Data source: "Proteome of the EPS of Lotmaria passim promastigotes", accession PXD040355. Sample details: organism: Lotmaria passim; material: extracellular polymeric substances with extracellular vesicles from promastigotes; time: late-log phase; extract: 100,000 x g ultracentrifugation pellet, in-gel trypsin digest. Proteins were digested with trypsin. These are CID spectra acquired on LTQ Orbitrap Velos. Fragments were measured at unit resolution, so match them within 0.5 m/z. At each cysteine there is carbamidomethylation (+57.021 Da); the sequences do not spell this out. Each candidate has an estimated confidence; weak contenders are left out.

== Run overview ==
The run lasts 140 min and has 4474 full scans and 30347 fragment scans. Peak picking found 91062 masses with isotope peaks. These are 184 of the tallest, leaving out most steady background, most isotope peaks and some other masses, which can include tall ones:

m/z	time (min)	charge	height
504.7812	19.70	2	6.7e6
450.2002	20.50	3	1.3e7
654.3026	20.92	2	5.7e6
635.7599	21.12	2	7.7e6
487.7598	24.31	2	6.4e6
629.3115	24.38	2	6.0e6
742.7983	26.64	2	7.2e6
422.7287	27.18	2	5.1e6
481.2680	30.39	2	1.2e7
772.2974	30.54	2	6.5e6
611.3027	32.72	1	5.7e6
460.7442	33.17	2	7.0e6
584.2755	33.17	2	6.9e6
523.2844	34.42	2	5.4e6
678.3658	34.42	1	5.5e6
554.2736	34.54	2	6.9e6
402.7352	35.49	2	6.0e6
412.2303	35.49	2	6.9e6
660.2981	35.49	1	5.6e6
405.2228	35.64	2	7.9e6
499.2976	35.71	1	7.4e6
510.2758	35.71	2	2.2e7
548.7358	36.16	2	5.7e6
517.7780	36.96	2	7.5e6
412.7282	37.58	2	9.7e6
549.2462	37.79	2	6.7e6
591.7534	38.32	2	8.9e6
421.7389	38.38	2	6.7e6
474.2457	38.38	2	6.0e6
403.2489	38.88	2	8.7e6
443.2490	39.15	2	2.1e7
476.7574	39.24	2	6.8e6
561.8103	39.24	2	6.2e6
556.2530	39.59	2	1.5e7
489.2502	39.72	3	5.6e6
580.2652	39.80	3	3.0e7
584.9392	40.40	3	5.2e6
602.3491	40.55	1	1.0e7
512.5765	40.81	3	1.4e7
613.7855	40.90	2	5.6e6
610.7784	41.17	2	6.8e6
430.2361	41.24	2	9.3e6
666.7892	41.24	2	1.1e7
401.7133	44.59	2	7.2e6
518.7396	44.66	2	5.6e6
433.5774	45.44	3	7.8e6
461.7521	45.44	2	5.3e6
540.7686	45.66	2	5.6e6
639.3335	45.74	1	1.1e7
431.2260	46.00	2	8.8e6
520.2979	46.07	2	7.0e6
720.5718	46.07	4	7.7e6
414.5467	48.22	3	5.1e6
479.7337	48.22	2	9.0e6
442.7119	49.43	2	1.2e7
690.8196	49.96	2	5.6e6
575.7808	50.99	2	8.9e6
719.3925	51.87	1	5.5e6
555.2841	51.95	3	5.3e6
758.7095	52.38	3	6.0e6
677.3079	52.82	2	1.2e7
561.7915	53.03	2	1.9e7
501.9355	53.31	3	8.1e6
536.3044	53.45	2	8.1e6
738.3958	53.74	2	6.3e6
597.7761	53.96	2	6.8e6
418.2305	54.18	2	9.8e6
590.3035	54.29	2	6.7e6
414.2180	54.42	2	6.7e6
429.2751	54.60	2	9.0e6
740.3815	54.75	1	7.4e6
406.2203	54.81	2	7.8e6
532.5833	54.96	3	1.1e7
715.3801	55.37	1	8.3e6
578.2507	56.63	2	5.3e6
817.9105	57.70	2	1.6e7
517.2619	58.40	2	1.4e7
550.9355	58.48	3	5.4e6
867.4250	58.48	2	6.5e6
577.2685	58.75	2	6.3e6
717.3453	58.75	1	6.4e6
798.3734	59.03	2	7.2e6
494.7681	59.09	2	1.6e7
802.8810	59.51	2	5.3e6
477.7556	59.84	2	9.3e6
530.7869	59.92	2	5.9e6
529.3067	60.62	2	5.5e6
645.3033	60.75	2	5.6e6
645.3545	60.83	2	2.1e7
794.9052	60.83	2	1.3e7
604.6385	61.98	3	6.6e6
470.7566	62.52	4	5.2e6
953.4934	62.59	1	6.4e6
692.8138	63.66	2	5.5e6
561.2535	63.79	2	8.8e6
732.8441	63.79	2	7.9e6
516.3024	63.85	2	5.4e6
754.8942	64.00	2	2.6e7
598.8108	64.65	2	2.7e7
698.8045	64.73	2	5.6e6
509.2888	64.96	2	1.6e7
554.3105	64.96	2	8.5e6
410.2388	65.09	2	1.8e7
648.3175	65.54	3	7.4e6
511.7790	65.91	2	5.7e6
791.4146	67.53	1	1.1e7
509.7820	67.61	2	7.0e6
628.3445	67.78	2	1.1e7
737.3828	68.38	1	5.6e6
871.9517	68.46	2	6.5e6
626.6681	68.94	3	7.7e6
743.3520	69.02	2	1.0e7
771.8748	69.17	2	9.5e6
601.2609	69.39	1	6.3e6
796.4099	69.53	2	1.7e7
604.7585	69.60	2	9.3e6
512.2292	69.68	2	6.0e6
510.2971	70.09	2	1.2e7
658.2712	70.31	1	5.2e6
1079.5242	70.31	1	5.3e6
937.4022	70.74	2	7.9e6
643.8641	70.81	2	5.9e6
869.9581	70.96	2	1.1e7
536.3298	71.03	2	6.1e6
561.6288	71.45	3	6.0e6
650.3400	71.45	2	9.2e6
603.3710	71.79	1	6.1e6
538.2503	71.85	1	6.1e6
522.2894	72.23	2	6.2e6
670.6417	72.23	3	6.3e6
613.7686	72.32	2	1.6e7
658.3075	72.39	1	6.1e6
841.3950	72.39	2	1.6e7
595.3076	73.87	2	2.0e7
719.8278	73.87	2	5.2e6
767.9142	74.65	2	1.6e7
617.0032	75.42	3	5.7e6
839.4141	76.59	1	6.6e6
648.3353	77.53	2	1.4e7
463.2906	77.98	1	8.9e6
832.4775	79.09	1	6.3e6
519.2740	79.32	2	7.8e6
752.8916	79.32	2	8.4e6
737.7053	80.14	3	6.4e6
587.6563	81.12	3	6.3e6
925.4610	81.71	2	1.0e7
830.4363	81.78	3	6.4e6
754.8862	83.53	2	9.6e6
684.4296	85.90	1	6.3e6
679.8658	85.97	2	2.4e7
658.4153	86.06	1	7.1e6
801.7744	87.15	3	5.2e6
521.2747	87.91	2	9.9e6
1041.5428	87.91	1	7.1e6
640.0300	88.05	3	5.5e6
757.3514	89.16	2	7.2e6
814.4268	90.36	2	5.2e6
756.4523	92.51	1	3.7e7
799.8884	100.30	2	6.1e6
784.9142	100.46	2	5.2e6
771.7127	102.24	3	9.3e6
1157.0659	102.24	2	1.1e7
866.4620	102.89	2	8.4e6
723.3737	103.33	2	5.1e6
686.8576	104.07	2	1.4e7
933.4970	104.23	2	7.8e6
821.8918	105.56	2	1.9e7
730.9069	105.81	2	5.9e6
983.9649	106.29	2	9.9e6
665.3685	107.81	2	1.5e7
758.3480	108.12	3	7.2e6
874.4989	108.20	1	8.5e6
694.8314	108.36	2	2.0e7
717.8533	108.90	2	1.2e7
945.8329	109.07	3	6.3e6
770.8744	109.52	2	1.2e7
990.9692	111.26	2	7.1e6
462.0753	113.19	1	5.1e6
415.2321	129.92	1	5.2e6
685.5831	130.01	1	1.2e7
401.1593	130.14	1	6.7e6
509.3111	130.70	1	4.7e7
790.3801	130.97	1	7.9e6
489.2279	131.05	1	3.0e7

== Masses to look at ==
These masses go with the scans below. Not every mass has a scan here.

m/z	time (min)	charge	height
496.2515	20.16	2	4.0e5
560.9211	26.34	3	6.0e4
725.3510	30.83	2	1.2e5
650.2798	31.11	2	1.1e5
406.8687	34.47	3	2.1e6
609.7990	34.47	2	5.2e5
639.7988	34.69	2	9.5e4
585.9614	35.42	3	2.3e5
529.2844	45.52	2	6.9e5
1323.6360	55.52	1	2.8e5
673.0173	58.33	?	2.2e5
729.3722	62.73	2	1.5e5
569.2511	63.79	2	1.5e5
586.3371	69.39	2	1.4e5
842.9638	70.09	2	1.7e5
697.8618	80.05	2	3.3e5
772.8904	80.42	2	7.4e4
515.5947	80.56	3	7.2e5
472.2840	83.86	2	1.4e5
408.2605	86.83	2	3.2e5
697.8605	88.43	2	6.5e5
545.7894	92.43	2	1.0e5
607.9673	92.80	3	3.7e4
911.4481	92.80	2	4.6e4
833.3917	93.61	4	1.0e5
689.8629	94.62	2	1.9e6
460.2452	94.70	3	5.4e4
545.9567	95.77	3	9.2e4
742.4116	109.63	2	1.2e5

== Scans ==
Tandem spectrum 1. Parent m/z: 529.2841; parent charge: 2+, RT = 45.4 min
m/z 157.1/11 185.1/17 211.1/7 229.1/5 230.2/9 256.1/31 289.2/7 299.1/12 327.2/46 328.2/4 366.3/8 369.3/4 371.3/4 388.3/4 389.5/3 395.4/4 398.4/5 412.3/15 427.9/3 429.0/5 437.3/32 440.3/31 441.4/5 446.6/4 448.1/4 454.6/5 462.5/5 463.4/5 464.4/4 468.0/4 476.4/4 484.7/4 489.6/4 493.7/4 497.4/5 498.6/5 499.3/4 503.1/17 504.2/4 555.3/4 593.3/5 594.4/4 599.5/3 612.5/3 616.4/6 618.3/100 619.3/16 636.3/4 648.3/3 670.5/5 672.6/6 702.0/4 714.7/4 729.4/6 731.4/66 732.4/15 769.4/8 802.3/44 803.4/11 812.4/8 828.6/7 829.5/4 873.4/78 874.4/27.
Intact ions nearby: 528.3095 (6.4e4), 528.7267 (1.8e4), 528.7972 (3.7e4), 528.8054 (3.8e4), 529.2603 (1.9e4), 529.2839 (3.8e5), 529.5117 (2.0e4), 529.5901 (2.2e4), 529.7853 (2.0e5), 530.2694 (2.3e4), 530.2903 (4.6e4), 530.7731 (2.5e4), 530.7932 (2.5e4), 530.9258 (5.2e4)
Peptide matches:
  AIAAIDDVNR 0.99
Identified fragments: 157.1 = a2+ or y1-H2O+, 185.1 = b2+, 256.1 = b3+, 289.2 = y2+, 299.1 = a4+, 327.2 = b4+, 366.3 = y6++, 388.3 = y3+, 412.3 = a5+, 437.3 = y8++, 440.3 = b5+, 441.4 = b5+ isotope, 503.1 = y4+, 504.2 = y4+ isotope, 555.3 = b6+, 618.3 = y5+, 619.3 = y5+ isotope, 731.4 = y6+, 732.4 = y6+ isotope, 769.4 = b8+, 802.3 = y7+, 803.4 = y7+ isotope, 873.4 = y8+, 874.4 = y8+ isotope

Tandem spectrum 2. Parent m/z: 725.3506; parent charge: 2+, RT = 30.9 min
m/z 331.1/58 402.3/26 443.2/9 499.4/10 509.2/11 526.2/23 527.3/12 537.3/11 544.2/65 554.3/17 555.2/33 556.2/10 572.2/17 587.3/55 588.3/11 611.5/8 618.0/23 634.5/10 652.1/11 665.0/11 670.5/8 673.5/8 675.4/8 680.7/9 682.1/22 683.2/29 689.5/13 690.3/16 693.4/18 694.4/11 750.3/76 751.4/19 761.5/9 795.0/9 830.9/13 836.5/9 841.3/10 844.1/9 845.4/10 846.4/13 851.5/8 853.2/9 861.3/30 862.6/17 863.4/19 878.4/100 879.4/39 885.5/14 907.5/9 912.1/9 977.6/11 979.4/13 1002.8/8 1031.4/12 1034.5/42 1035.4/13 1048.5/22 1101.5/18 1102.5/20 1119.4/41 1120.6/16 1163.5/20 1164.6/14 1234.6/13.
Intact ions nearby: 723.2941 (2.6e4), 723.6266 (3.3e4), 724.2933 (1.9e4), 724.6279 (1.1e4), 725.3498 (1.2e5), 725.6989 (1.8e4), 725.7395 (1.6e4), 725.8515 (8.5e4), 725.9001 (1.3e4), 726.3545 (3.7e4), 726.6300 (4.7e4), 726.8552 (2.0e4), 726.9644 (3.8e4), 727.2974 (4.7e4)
Peptide matches:
  TNAEGVQYGQAPSK 0.99
Identified fragments: 331.1 = y3+, 402.3 = y4+, 544.2 = a6+, 554.3 = b6-H2O+, 555.2 = b6-NH3+, 556.2 = b6-NH3+ isotope, 572.2 = b6+, 587.3 = y6+, 588.3 = y6+ isotope, 618.0 = y12++, 750.3 = y7+, 751.4 = y7+ isotope, 845.4 = b8-H2O+, 846.4 = b8-NH3+, 863.4 = b8+, 878.4 = y8+, 879.4 = y8+ isotope, 977.6 = y9+, 1031.4 = b10-NH3+, 1034.5 = y10+, 1035.4 = y10+ isotope, 1048.5 = b10+, 1101.5 = b11-H2O+, 1102.5 = b11-NH3+, 1119.4 = b11+, 1120.6 = b11+ isotope, 1163.5 = y11+, 1164.6 = y11+ isotope, 1234.6 = y12+

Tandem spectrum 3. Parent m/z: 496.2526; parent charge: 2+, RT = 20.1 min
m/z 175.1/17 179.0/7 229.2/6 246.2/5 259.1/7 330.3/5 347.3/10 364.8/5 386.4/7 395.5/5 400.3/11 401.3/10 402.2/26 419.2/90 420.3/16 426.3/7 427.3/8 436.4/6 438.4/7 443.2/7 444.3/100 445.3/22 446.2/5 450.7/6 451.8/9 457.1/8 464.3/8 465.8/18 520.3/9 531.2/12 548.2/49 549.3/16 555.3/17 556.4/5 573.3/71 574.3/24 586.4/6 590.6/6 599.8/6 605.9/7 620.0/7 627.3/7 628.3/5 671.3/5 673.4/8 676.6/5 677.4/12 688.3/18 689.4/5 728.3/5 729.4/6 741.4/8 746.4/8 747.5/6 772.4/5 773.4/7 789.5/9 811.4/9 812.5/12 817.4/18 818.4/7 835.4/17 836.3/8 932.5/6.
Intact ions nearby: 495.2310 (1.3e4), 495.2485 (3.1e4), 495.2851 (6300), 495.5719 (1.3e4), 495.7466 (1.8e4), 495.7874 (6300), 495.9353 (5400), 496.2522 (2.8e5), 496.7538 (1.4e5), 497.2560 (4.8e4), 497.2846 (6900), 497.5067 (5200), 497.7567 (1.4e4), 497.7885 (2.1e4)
Peptide matches:
  RFDEPTAR 0.99
Identified fragments: 175.1 = y1+, 229.2 = y2-NH3+, 246.2 = y2+, 330.3 = y3-NH3+, 347.3 = y3+, 402.2 = b3-NH3+, 419.2 = b3+, 420.3 = b3+ isotope, 426.3 = y4-H2O+, 427.3 = y4-NH3+, 444.3 = y4+, 445.3 = y4+ isotope, 531.2 = b4-NH3+, 548.2 = b4+, 549.3 = b4+ isotope, 555.3 = y5-H2O+, 556.4 = y5-H2O+ isotope, 573.3 = y5+, 574.3 = y5+ isotope, 627.3 = b5-H2O+, 671.3 = y6-NH3+, 688.3 = y6+, 689.4 = y6+ isotope, 728.3 = b6-H2O+, 729.4 = b6-NH3+, 746.4 = b6+, 817.4 = b7+, 835.4 = y7+, 836.3 = y7+ isotope

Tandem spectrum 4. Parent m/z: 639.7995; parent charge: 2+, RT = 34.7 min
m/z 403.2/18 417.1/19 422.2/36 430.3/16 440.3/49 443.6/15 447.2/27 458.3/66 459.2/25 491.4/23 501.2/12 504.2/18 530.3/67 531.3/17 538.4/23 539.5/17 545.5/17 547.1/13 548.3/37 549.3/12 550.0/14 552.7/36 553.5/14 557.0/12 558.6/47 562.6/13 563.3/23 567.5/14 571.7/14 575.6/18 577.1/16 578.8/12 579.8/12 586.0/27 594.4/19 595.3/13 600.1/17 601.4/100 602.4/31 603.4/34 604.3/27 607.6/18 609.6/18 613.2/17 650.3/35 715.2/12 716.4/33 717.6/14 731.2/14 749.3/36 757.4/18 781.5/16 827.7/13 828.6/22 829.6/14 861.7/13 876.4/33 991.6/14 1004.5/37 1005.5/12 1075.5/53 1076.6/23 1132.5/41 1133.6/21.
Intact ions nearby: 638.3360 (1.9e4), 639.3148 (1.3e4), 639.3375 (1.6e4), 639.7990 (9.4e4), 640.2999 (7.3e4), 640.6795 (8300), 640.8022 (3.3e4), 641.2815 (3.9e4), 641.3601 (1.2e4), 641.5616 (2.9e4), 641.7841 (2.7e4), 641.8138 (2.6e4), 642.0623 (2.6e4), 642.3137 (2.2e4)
Peptide matches:
  MREIVSCQAGQ 0.99
Identified fragments: 403.2 = y4+, 417.1 = b3+, 530.3 = b4+, 531.3 = b4+ isotope, 563.3 = y5+, 650.3 = y6+, 716.4 = b6+, 717.6 = b6+ isotope, 749.3 = y7+, 876.4 = b7+, 991.6 = y9+, 1004.5 = b8+, 1005.5 = b8+ isotope, 1075.5 = b9+, 1076.6 = b9+ isotope, 1132.5 = b10+, 1133.6 = b10+ isotope

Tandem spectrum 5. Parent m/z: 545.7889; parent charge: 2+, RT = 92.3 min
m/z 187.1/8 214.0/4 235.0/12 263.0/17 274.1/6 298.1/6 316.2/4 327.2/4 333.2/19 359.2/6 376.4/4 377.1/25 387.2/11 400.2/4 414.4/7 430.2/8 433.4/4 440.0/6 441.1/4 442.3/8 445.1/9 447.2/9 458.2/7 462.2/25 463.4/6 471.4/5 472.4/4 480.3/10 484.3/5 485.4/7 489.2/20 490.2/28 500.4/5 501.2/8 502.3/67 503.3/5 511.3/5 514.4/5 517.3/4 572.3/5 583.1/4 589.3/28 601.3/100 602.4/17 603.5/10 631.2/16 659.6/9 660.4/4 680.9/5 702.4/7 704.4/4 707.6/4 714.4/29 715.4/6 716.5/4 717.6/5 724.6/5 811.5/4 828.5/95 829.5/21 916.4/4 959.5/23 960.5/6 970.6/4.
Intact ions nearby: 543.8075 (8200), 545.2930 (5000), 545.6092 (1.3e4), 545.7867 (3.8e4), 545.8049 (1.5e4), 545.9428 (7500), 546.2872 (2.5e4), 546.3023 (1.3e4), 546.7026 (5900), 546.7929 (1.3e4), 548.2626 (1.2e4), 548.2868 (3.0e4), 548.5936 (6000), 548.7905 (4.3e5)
Peptide matches:
  MMNIVDLVR 0.99
Identified fragments: 235.0 = a2+, 263.0 = b2+, 274.1 = y2+, 359.2 = b3-H2O+, 377.1 = b3+, 387.2 = y3+, 462.2 = a4+, 480.3 = y8++, 484.3 = y4-H2O+, 490.2 = b4+, 502.3 = y4+, 503.3 = y4+ isotope, 572.3 = b5-NH3+, 589.3 = b5+, 601.3 = y5+, 602.4 = y5+ isotope, 704.4 = b6+, 714.4 = y6+, 715.4 = y6+ isotope, 811.5 = y7-NH3+, 828.5 = y7+, 829.5 = y7+ isotope, 916.4 = b8+, 959.5 = y8+, 960.5 = y8+ isotope

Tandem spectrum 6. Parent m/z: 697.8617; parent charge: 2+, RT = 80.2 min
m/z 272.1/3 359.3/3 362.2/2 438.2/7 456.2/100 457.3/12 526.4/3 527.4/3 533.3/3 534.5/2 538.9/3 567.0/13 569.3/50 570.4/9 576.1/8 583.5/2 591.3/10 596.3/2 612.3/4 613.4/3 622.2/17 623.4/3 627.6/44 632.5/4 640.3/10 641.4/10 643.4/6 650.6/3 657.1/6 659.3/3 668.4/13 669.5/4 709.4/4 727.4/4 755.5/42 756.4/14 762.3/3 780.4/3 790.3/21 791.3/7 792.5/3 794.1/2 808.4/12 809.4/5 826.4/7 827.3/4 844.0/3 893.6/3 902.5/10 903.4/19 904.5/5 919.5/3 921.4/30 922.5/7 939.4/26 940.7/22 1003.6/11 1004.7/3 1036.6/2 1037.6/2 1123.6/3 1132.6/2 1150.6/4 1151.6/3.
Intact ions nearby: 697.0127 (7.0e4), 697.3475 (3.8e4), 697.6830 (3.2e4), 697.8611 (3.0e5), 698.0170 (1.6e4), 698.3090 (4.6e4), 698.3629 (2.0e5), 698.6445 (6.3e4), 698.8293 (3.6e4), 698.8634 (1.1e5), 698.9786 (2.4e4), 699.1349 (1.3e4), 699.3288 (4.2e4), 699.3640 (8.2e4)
Peptide matches:
  IMM(+15.99)TFSVIPSPR 0.99
Identified fragments: 272.1 = y2+, 359.3 = y3+, 438.2 = y4-H2O+, 456.2 = y4+, 457.3 = y4+ isotope, 567.0 = y10-H2O++, 569.3 = y5+, 570.4 = y5+ isotope, 576.1 = y10++, 612.3 = a5+, 622.2 = b5-H2O+, 623.4 = b5-H2O+ isotope, 640.3 = b5+, 668.4 = y6+, 669.5 = y6+ isotope, 709.4 = b6-H2O+, 727.4 = b6+, 755.5 = y7+, 756.4 = y7+ isotope, 808.4 = b7-H2O+, 809.4 = b7-H2O+ isotope, 826.4 = b7+, 827.3 = b7+ isotope, 902.5 = y8+, 921.4 = b8-H2O+, 922.5 = b8-H2O+ isotope, 939.4 = b8+, 1003.6 = y9+, 1004.7 = y9+ isotope, 1036.6 = b9+, 1123.6 = b10+, 1132.6 = y10-H2O+, 1150.6 = y10+, 1151.6 = y10+ isotope

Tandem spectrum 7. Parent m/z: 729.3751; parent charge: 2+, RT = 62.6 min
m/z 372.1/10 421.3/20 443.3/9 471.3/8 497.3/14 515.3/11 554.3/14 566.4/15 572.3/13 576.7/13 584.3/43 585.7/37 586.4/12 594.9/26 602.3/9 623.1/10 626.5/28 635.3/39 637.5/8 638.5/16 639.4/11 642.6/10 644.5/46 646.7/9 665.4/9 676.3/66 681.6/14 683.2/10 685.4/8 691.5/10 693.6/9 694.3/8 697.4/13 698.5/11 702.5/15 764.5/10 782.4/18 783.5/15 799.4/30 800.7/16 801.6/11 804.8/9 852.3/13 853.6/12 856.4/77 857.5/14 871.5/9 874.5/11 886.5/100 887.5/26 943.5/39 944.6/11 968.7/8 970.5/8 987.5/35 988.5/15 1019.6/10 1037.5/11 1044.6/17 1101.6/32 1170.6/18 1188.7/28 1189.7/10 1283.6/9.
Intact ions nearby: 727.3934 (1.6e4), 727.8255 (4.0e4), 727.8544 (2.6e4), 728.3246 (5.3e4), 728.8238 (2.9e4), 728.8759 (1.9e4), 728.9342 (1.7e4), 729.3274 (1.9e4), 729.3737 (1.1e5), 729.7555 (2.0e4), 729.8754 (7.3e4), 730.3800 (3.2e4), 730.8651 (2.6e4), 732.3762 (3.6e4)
Peptide matches:
  GIVSGTSGSQYFVR 0.99
Identified fragments: 421.3 = y3+, 497.3 = b6-H2O+, 515.3 = b6+, 566.4 = y4-H2O+, 584.3 = y4+, 594.9 = y11++, 602.3 = b7+, 635.3 = y12-H2O++, 644.5 = y12++, 782.4 = y6-NH3+, 799.4 = y6+, 856.4 = y7+, 857.5 = y7+ isotope, 874.5 = b10+, 943.5 = y8+, 944.6 = y8+ isotope, 1019.6 = b11-H2O+, 1037.5 = b11+, 1044.6 = y9+, 1101.6 = y10+, 1170.6 = y11-H2O+, 1188.7 = y11+, 1189.7 = y11+ isotope, 1283.6 = b13+

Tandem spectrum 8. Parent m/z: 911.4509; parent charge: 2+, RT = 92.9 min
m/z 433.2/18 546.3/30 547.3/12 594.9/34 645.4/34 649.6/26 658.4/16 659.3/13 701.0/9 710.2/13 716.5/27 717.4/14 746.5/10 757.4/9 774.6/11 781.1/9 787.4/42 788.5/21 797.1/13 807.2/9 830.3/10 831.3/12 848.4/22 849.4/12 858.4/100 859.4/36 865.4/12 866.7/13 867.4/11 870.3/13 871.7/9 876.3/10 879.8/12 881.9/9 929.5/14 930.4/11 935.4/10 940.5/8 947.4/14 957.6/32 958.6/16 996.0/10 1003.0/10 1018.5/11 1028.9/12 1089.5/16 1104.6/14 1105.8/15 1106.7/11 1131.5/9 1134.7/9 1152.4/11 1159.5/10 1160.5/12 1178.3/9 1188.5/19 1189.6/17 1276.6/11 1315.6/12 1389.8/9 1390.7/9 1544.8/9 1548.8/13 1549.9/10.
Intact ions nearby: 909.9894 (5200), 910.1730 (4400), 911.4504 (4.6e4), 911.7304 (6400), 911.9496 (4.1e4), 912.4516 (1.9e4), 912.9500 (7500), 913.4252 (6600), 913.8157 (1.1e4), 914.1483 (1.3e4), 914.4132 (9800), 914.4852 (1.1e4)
Peptide matches:
  CITDNNFVAAAVLSGNR 0.99
Identified fragments: 433.2 = y4+, 546.3 = y5+, 547.3 = y5+ isotope, 645.4 = y6+, 716.5 = y7+, 717.4 = y7+ isotope, 787.4 = y8+, 788.5 = y8+ isotope, 848.4 = b7-NH3+, 849.4 = b7-NH3+ isotope, 858.4 = y9+, 859.4 = y9+ isotope, 865.4 = b7+, 947.4 = b8-NH3+, 957.6 = y10+, 958.6 = y10+ isotope, 1018.5 = b9-NH3+, 1089.5 = b10-NH3+, 1104.6 = y11+, 1159.5 = b11-H2O+, 1160.5 = b11-NH3+, 1276.6 = b12+, 1315.6 = y13-NH3+, 1389.8 = b13+, 1390.7 = b13+ isotope, 1548.8 = y15+, 1549.9 = y15+ isotope

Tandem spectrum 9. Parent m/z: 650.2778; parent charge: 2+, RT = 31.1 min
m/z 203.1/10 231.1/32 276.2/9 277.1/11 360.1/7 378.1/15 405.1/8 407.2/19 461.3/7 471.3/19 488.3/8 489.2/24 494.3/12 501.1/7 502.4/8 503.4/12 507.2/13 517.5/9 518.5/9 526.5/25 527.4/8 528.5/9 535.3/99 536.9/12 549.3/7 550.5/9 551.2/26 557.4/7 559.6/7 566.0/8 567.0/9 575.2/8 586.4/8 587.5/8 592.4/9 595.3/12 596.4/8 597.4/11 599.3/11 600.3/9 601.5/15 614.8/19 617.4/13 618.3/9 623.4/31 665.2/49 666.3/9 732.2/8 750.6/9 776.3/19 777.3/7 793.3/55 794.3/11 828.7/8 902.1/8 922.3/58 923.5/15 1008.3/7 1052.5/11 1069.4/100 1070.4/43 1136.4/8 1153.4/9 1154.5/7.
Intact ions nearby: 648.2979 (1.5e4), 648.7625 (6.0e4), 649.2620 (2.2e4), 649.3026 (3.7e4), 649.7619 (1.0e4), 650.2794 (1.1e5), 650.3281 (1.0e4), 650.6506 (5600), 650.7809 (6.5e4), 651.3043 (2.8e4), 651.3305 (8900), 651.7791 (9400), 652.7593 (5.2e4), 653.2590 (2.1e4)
Peptide matches:
  TEFEQNGSMEK 0.99
Identified fragments: 203.1 = a2+, 231.1 = b2+, 276.2 = y2+, 360.1 = b3-H2O+, 378.1 = b3+, 407.2 = y3+, 489.2 = b4-H2O+, 494.3 = y4+, 507.2 = b4+, 535.3 = y9++, 551.2 = y5+, 665.2 = y6+, 666.3 = y6+ isotope, 732.2 = b6-NH3+, 776.3 = y7-NH3+, 777.3 = y7-NH3+ isotope, 793.3 = y7+, 794.3 = y7+ isotope, 922.3 = y8+, 923.5 = y8+ isotope, 1052.5 = y9-NH3+, 1069.4 = y9+, 1070.4 = y9+ isotope, 1136.4 = b10-NH3+, 1153.4 = b10+, 1154.5 = b10+ isotope

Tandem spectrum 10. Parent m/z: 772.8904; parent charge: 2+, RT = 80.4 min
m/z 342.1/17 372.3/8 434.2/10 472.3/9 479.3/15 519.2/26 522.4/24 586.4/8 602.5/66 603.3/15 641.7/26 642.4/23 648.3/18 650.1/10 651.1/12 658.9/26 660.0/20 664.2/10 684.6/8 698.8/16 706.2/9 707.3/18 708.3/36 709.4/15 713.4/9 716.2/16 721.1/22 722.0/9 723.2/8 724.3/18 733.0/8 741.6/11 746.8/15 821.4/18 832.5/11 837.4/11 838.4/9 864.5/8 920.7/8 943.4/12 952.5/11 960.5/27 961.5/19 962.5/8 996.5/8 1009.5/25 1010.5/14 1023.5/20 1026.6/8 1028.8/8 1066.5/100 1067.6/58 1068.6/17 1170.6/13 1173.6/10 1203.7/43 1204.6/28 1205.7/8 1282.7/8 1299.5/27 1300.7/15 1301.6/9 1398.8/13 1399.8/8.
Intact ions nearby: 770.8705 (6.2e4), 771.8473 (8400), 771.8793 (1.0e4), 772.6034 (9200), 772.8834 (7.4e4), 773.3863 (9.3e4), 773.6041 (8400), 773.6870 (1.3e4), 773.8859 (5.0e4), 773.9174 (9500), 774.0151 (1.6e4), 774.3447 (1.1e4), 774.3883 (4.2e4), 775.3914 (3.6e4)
Peptide matches:
  NNLHGGMLWFEVK 0.99
Identified fragments: 342.1 = b3+, 479.3 = b4+, 519.2 = b5-NH3+, 522.4 = y4+, 602.5 = y10++, 658.9 = y11++, 707.3 = b7-NH3+, 708.3 = y5+, 709.4 = y5+ isotope, 716.2 = y12++, 724.3 = b7+, 821.4 = y6+, 837.4 = b8+, 952.5 = y7+, 1009.5 = y8+, 1010.5 = y8+ isotope, 1023.5 = b9+, 1066.5 = y9+, 1067.6 = y9+ isotope, 1170.6 = b10+, 1203.7 = y10+, 1204.6 = y10+ isotope, 1299.5 = b11+, 1300.7 = b11+ isotope, 1398.8 = b12+, 1399.8 = b12+ isotope

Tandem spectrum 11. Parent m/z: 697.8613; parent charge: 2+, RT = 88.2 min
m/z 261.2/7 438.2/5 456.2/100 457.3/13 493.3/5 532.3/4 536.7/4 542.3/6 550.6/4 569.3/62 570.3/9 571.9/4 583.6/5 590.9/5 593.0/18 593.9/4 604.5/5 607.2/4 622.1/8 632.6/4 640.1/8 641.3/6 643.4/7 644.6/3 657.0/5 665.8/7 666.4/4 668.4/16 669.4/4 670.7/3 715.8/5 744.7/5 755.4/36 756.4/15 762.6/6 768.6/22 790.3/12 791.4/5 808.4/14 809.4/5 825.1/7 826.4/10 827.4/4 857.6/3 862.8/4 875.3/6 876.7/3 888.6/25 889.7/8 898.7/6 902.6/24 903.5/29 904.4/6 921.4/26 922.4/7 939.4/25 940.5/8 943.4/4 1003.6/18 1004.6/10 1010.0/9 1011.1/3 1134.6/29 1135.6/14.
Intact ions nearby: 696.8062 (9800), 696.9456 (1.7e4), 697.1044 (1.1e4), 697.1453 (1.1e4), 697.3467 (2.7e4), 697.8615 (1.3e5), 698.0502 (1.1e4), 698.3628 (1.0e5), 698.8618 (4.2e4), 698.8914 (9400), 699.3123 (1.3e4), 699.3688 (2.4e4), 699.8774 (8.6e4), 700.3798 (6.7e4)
Same precursor as scan 6, but 8 min later. A modification may sit on another residue here, which would move the fragments between the two sites. The peaks in common include that scan's b7+, b8+, y4+, y5+, y6+, y7+, y8+ and y9+.
Peptide matches:
  IM(+15.99)MTFSVIPSPR 0.98
Identified fragments: 261.2 = b2+, 438.2 = y4-H2O+, 456.2 = y4+, 457.3 = y4+ isotope, 493.3 = b4+, 569.3 = y5+, 570.3 = y5+ isotope, 640.1 = b5+, 668.4 = y6+, 669.4 = y6+ isotope, 755.4 = y7+, 756.4 = y7+ isotope, 808.4 = b7-H2O+, 809.4 = b7-H2O+ isotope, 826.4 = b7+, 827.4 = b7+ isotope, 902.6 = y8+, 921.4 = b8-H2O+, 922.4 = b8-H2O+ isotope, 939.4 = b8+, 940.5 = b8+ isotope, 1003.6 = y9+, 1004.6 = y9+ isotope, 1134.6 = y10+, 1135.6 = y10+ isotope

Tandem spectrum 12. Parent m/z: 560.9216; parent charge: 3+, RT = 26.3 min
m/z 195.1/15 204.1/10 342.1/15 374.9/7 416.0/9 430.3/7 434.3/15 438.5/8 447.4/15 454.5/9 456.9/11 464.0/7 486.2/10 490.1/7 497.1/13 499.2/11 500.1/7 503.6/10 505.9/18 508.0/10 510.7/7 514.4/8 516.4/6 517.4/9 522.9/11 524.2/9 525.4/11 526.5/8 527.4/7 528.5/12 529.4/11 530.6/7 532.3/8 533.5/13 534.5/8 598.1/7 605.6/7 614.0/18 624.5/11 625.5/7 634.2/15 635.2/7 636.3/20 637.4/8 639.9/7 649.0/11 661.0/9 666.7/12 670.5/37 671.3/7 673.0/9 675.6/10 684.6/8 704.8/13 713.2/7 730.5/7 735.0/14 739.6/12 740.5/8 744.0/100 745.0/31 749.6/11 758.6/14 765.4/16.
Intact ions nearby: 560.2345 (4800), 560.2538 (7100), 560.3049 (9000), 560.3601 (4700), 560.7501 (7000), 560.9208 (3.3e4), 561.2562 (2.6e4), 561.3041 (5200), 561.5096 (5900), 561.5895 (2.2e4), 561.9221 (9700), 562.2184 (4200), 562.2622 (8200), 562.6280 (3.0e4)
Peptide matches:
  GHFIMSDKESDTEGK 0.99
Identified fragments: 195.1 = b2+, 204.1 = y2+, 342.1 = b3+, 434.3 = y4+, 447.4 = y8++ or y12+++, 614.0 = y11++, 624.5 = b11++, 636.3 = y6+, 637.4 = y6+ isotope, 670.5 = y12++, 730.5 = b13-H2O++, 739.6 = b13++, 744.0 = y13++, 765.4 = y7+

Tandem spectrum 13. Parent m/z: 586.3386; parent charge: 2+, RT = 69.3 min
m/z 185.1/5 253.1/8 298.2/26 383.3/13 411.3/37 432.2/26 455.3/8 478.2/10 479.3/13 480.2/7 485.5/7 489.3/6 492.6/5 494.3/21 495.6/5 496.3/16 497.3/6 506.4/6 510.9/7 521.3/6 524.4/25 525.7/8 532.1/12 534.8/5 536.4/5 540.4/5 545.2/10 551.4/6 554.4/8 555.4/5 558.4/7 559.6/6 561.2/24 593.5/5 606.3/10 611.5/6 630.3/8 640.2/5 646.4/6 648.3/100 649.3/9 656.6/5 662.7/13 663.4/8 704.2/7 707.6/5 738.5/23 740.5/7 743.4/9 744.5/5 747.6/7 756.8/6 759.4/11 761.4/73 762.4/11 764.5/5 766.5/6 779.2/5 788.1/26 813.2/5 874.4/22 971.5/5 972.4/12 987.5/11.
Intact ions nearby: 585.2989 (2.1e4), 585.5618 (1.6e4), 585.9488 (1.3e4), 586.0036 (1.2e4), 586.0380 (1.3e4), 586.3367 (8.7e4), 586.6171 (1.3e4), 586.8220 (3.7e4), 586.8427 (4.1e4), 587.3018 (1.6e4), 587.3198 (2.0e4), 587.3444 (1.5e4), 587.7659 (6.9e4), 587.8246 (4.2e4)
Peptide matches:
  SPLLLSEEKR 0.99
Identified fragments: 185.1 = b2+, 298.2 = b3+, 383.3 = a4+, 411.3 = b4+, 432.2 = y3+, 494.3 = y8++, 496.3 = a5+, 506.4 = b5-H2O+, 524.4 = b5+, 561.2 = y4+, 630.3 = y5-H2O+, 648.3 = y5+, 649.3 = y5+ isotope, 740.5 = b7+, 743.4 = y6-H2O+, 744.5 = y6-H2O+ isotope, 761.4 = y6+, 762.4 = y6+ isotope, 874.4 = y7+, 987.5 = y8+

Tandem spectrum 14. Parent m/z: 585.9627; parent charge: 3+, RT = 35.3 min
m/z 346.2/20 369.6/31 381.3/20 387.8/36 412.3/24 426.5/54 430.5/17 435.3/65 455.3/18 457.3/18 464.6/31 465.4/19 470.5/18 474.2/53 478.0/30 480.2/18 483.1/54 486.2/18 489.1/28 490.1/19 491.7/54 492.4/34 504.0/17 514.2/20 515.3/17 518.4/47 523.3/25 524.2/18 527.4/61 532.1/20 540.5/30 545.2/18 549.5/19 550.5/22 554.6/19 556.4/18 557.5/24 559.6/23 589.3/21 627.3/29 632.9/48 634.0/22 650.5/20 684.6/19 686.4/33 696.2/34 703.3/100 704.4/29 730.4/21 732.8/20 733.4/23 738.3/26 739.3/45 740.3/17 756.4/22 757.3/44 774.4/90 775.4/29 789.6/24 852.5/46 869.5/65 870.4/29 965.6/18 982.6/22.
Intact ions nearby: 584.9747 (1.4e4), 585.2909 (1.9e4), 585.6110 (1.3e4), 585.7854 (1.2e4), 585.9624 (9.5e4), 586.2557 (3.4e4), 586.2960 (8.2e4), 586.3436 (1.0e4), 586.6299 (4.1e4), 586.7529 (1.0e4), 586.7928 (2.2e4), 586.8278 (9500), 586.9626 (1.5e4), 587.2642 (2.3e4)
Peptide matches:
  QNERLDIIANDQGNR 0.99
Identified fragments: 346.2 = y3+, 387.8 = y7++, 435.3 = b7++, 474.2 = y4+, 491.7 = b8++, 527.4 = b9++, 589.3 = y5+, 703.3 = y6+, 704.4 = y6+ isotope, 738.3 = b6-H2O+, 756.4 = b6+, 757.3 = y13++, 774.4 = y7+, 775.4 = y7+ isotope, 869.5 = b7+, 870.4 = b7+ isotope, 982.6 = b8+

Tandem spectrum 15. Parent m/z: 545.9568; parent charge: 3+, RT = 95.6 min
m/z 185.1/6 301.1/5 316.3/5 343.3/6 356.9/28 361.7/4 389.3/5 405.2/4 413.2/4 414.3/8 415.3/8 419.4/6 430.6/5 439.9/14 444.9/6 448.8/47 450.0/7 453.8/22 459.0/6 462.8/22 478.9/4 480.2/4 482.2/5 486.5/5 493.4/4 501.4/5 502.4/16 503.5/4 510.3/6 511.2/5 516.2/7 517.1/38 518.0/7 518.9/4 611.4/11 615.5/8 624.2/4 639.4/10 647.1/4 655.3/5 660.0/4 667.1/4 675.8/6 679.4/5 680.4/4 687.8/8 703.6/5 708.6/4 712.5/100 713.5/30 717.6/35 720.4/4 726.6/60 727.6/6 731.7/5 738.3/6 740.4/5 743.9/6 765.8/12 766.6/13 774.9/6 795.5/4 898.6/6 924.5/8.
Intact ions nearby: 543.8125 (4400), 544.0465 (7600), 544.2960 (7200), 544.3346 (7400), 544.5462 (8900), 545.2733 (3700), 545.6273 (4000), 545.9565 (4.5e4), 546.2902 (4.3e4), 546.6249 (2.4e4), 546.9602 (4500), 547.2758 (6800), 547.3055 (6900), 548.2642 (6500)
Peptide matches:
  SPTEHWWPLLLEK 0.99
Identified fragments: 185.1 = b2+, 356.9 = y6++, 389.3 = y3+, 453.8 = b7-H2O++, 462.8 = b7++, 502.4 = y4+, 503.5 = y4+ isotope, 517.1 = y12+++, 611.4 = y9++, 615.5 = y5+, 712.5 = y6+, 713.5 = y6+ isotope, 717.6 = y11-H2O++, 720.4 = b6-H2O+, 726.6 = y11++, 738.3 = b6+, 898.6 = y7+, 924.5 = b7+

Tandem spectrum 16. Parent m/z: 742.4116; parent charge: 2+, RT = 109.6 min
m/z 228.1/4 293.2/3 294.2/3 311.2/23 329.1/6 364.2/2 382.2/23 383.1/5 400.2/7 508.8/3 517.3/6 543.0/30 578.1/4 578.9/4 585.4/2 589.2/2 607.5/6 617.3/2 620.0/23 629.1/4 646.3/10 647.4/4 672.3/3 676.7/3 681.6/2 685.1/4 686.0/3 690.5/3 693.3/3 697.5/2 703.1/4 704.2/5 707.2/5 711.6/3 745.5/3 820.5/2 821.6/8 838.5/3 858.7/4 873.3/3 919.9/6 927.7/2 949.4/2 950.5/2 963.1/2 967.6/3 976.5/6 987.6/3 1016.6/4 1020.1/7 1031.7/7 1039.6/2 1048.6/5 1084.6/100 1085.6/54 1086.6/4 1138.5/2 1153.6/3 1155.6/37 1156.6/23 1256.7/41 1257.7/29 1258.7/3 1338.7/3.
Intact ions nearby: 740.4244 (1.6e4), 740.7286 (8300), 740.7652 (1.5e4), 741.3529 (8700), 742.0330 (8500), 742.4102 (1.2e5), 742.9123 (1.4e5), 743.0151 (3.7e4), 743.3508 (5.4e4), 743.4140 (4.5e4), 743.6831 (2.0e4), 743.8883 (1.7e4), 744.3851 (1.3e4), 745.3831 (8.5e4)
Peptide matches:
  NLTAPELVQ(+0.98)WALK 0.99
Identified fragments: 228.1 = b2+, 311.2 = b3-H2O+, 329.1 = b3+, 382.2 = b4-H2O+, 400.2 = b4+, 517.3 = y4+, 543.0 = y9++, 620.0 = y11-H2O++, 646.3 = y5+, 647.4 = y5+ isotope, 745.5 = y6+, 820.5 = b8-H2O+, 838.5 = b8+, 949.4 = b9-H2O+, 967.6 = b9+, 987.6 = y8+, 1084.6 = y9+, 1085.6 = y9+ isotope, 1153.6 = b10+, 1155.6 = y10+, 1156.6 = y10+ isotope, 1256.7 = y11+, 1257.7 = y11+ isotope

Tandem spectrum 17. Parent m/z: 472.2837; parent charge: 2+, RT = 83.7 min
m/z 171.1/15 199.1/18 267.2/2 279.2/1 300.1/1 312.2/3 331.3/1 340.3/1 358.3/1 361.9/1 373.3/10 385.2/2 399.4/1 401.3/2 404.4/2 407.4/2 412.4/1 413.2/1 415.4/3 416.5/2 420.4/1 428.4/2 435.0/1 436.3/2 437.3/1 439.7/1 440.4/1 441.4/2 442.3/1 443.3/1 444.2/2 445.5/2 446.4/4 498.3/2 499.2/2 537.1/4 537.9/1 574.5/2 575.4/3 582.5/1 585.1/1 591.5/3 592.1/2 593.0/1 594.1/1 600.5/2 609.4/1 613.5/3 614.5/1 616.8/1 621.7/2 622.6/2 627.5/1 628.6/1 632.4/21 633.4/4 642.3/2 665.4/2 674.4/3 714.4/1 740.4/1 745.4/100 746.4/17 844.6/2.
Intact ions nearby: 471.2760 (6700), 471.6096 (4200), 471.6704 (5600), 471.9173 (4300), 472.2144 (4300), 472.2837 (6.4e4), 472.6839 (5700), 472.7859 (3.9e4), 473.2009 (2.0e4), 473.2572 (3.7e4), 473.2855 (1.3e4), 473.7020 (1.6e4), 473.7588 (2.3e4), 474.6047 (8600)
Peptide matches:
  VVLWDLAK 0.99
Identified fragments: 171.1 = a2+, 199.1 = b2+, 312.2 = b3+, 373.3 = y6++, 428.4 = y4-H2O+, 446.4 = y4+, 613.5 = b5+, 614.5 = b5+ isotope, 632.4 = y5+, 633.4 = y5+ isotope, 745.4 = y6+, 746.4 = y6+ isotope, 844.6 = y7+

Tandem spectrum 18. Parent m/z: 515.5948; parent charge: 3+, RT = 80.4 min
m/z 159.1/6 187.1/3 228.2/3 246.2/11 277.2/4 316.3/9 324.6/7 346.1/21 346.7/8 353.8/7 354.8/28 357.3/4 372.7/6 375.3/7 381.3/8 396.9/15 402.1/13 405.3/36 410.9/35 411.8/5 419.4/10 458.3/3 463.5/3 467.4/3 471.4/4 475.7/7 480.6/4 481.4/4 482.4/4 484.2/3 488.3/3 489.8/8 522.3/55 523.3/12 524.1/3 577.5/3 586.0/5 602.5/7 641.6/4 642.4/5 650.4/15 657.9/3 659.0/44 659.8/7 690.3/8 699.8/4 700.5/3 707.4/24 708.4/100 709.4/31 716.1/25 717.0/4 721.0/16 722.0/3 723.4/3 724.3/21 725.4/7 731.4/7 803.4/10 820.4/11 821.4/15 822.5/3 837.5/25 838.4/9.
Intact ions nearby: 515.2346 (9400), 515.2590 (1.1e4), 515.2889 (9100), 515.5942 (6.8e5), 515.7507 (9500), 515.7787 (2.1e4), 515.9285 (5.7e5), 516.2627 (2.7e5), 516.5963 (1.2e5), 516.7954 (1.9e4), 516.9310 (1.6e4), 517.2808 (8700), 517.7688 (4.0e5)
Same neutral mass as scan 10, at another charge and at about the same time. Shared peaks include scan 10's b7+, b8+, y4+, y5+, y6+, y10++, y11++ and y12++.
Peptide matches:
  NNLHGGMLWFEVK 0.99
Identified fragments: 159.1 = imm. W, 228.2 = y2-H2O+, 246.2 = y2+, 354.8 = y5++, 375.3 = y3+, 419.4 = b8++, 522.3 = y4+, 523.3 = y4+ isotope, 586.0 = b10++, 602.5 = y10++, 659.0 = y11++, 690.3 = y5-H2O+, 708.4 = y5+, 709.4 = y5+ isotope, 716.1 = y12++, 724.3 = b7+, 725.4 = b7+ isotope, 803.4 = y6-H2O+, 821.4 = y6+, 822.5 = y6+ isotope, 837.5 = b8+, 838.4 = b8+ isotope

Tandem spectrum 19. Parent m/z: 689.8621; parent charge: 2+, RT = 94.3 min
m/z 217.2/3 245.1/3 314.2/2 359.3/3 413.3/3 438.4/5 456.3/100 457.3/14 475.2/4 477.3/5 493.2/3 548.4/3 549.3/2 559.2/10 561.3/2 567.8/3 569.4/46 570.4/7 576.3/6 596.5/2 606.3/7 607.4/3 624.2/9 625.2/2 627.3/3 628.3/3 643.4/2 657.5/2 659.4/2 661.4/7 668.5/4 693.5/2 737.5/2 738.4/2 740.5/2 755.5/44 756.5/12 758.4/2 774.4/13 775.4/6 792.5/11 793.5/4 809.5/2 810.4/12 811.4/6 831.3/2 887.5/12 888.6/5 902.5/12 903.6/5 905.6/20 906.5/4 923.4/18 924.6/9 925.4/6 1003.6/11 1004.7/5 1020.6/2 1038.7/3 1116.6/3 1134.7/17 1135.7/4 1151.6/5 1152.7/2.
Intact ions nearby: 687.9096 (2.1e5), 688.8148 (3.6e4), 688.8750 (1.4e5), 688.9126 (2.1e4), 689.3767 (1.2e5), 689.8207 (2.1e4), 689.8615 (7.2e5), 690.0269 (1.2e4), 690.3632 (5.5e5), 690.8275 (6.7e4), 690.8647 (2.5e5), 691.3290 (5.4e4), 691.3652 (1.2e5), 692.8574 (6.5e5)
Relative to scan 11, this peptide measures about 16.00 Da lighter. The peaks in common include that scan's y4+, y5+, y6+, y7+, y8+, y9+ and y10+. Moved by the same mass: that scan's b2+ to 245.1, b4+ to 477.3, b5+ to 624.2, b7+ to 810.4, b8+ to 923.4.
Peptide matches:
  IMMTFSVIPSPR 0.99
Identified fragments: 217.2 = a2+, 245.1 = b2+, 359.3 = y3+, 456.3 = y4+, 457.3 = y4+ isotope, 477.3 = b4+, 567.8 = y10++, 569.4 = y5+, 570.4 = y5+ isotope, 606.3 = b5-H2O+, 607.4 = b5-H2O+ isotope, 624.2 = b5+, 625.2 = b5+ isotope, 668.5 = y6+, 693.5 = b6-H2O+, 737.5 = y7-H2O+, 738.4 = y7-NH3+, 755.5 = y7+, 756.5 = y7+ isotope, 792.5 = b7-H2O+, 793.5 = b7-H2O+ isotope, 810.4 = b7+, 811.4 = b7+ isotope, 902.5 = y8+, 903.6 = y8+ isotope, 905.6 = b8-H2O+, 906.5 = b8-H2O+ isotope, 923.4 = b8+, 924.6 = b8+ isotope, 1003.6 = y9+, 1004.7 = y9+ isotope, 1020.6 = b9+, 1116.6 = y10-H2O+, 1134.7 = y10+, 1135.7 = y10+ isotope

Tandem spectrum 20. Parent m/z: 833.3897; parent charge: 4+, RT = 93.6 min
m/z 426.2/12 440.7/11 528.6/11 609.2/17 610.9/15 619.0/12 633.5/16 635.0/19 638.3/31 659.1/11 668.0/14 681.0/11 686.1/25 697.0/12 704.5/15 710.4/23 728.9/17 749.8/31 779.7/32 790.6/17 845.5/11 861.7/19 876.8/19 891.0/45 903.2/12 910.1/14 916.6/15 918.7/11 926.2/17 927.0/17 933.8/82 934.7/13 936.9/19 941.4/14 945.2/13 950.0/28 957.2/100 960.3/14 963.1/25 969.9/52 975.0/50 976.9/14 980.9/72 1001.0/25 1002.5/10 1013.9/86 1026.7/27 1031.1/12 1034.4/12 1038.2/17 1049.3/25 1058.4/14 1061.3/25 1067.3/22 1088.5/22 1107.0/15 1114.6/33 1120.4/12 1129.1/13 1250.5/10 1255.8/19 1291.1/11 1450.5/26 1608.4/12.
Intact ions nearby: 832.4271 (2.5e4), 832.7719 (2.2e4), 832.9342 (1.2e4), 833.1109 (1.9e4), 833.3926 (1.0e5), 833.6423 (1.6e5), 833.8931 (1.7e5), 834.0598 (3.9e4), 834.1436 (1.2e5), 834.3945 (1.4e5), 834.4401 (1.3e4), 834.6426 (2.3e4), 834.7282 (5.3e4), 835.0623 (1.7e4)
Peptide matches: no reliable match

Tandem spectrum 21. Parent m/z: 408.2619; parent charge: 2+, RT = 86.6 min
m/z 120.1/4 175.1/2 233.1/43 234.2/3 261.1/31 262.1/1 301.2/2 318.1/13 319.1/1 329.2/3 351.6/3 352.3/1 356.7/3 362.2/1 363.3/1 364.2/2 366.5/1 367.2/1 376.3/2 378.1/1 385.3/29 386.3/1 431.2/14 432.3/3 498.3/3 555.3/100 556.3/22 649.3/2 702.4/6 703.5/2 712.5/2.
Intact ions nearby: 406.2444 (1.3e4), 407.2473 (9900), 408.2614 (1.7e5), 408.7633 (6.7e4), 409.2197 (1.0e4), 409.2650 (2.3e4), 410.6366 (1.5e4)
Peptide matches:
  LFGLPLR 0.98
Identified fragments: 120.1 = imm. F, 175.1 = y1+, 233.1 = a2+, 261.1 = b2+, 318.1 = b3+, 351.6 = y6++, 385.3 = y3+, 386.3 = y3+ isotope, 431.2 = b4+, 432.3 = b4+ isotope, 498.3 = y4+, 555.3 = y5+, 556.3 = y5+ isotope, 702.4 = y6+, 703.5 = y6+ isotope

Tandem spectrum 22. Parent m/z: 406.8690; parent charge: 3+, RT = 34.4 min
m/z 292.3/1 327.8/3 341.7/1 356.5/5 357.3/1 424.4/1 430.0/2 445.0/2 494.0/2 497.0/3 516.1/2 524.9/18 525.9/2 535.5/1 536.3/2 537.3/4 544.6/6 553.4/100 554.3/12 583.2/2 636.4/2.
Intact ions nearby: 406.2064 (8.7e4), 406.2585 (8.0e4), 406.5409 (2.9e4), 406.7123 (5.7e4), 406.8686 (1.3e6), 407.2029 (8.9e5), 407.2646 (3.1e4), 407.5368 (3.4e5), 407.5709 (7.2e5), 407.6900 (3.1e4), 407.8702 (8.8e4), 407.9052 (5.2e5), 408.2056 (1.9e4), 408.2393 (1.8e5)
Peptide matches:
  IGCDHVINYK 0.99
Identified fragments: 445.0 = y7++, 524.9 = y8++, 537.3 = y4+, 553.4 = y9++, 636.4 = y5+

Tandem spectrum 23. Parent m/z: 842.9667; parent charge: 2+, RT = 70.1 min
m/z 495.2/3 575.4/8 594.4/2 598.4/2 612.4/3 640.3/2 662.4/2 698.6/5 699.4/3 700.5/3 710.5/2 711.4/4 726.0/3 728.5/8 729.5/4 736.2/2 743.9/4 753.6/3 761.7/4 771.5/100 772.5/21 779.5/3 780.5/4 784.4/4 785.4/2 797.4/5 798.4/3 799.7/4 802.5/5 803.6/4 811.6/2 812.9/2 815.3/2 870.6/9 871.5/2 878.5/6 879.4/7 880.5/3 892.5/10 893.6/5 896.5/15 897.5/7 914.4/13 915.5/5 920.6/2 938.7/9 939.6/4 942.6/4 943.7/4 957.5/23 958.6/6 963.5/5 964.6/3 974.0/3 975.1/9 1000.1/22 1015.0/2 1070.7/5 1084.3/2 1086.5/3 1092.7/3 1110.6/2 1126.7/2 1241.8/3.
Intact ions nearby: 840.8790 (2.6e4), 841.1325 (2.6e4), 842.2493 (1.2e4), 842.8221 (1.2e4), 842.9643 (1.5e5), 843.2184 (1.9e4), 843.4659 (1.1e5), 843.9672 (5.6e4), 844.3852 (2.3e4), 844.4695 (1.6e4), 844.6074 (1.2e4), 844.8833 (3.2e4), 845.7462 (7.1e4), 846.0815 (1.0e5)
Peptide matches:
  VVSTGGNISVPVGRETL 0.99
Identified fragments: 575.4 = y5+, 598.4 = b7-NH3+, 711.4 = b8-NH3+, 728.5 = b8+, 729.5 = b8+ isotope, 753.6 = y7-H2O+, 771.5 = y7+, 772.5 = y7+ isotope, 797.4 = b9-H2O+, 870.6 = y8+, 871.5 = y8+ isotope, 896.5 = b10-H2O+, 914.4 = b10+, 915.5 = b10+ isotope, 957.5 = y9+, 958.6 = y9+ isotope, 1070.7 = y10+, 1092.7 = b12-H2O+, 1110.6 = b12+, 1241.8 = y12+

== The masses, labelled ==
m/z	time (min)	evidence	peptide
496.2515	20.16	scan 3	RFDEPTAR
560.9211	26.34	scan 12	GHFIMSDKESDTEGK
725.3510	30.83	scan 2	TNAEGVQYGQAPSK
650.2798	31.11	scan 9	TEFEQNGSMEK
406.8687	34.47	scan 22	IGCDHVINYK
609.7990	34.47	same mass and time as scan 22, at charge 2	IGCDHVINYK
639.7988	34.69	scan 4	MREIVSCQAGQ
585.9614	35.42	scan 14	QNERLDIIANDQGNR
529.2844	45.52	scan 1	AIAAIDDVNR
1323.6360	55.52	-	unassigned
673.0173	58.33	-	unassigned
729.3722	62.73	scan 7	GIVSGTSGSQYFVR
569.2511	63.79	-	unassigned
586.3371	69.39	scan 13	SPLLLSEEKR
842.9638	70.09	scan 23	VVSTGGNISVPVGRETL
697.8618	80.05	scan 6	IMM(+15.99)TFSVIPSPR
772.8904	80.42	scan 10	NNLHGGMLWFEVK
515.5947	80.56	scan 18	NNLHGGMLWFEVK
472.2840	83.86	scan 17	VVLWDLAK
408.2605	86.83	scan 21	LFGLPLR
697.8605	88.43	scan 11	IM(+15.99)MTFSVIPSPR
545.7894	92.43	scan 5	MMNIVDLVR
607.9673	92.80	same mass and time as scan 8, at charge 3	CITDNNFVAAAVLSGNR
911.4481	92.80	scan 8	CITDNNFVAAAVLSGNR
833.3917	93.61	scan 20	unassigned
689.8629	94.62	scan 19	IMMTFSVIPSPR
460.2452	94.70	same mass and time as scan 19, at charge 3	IMMTFSVIPSPR
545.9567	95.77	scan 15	SPTEHWWPLLLEK
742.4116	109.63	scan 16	NLTAPELVQ(+0.98)WALK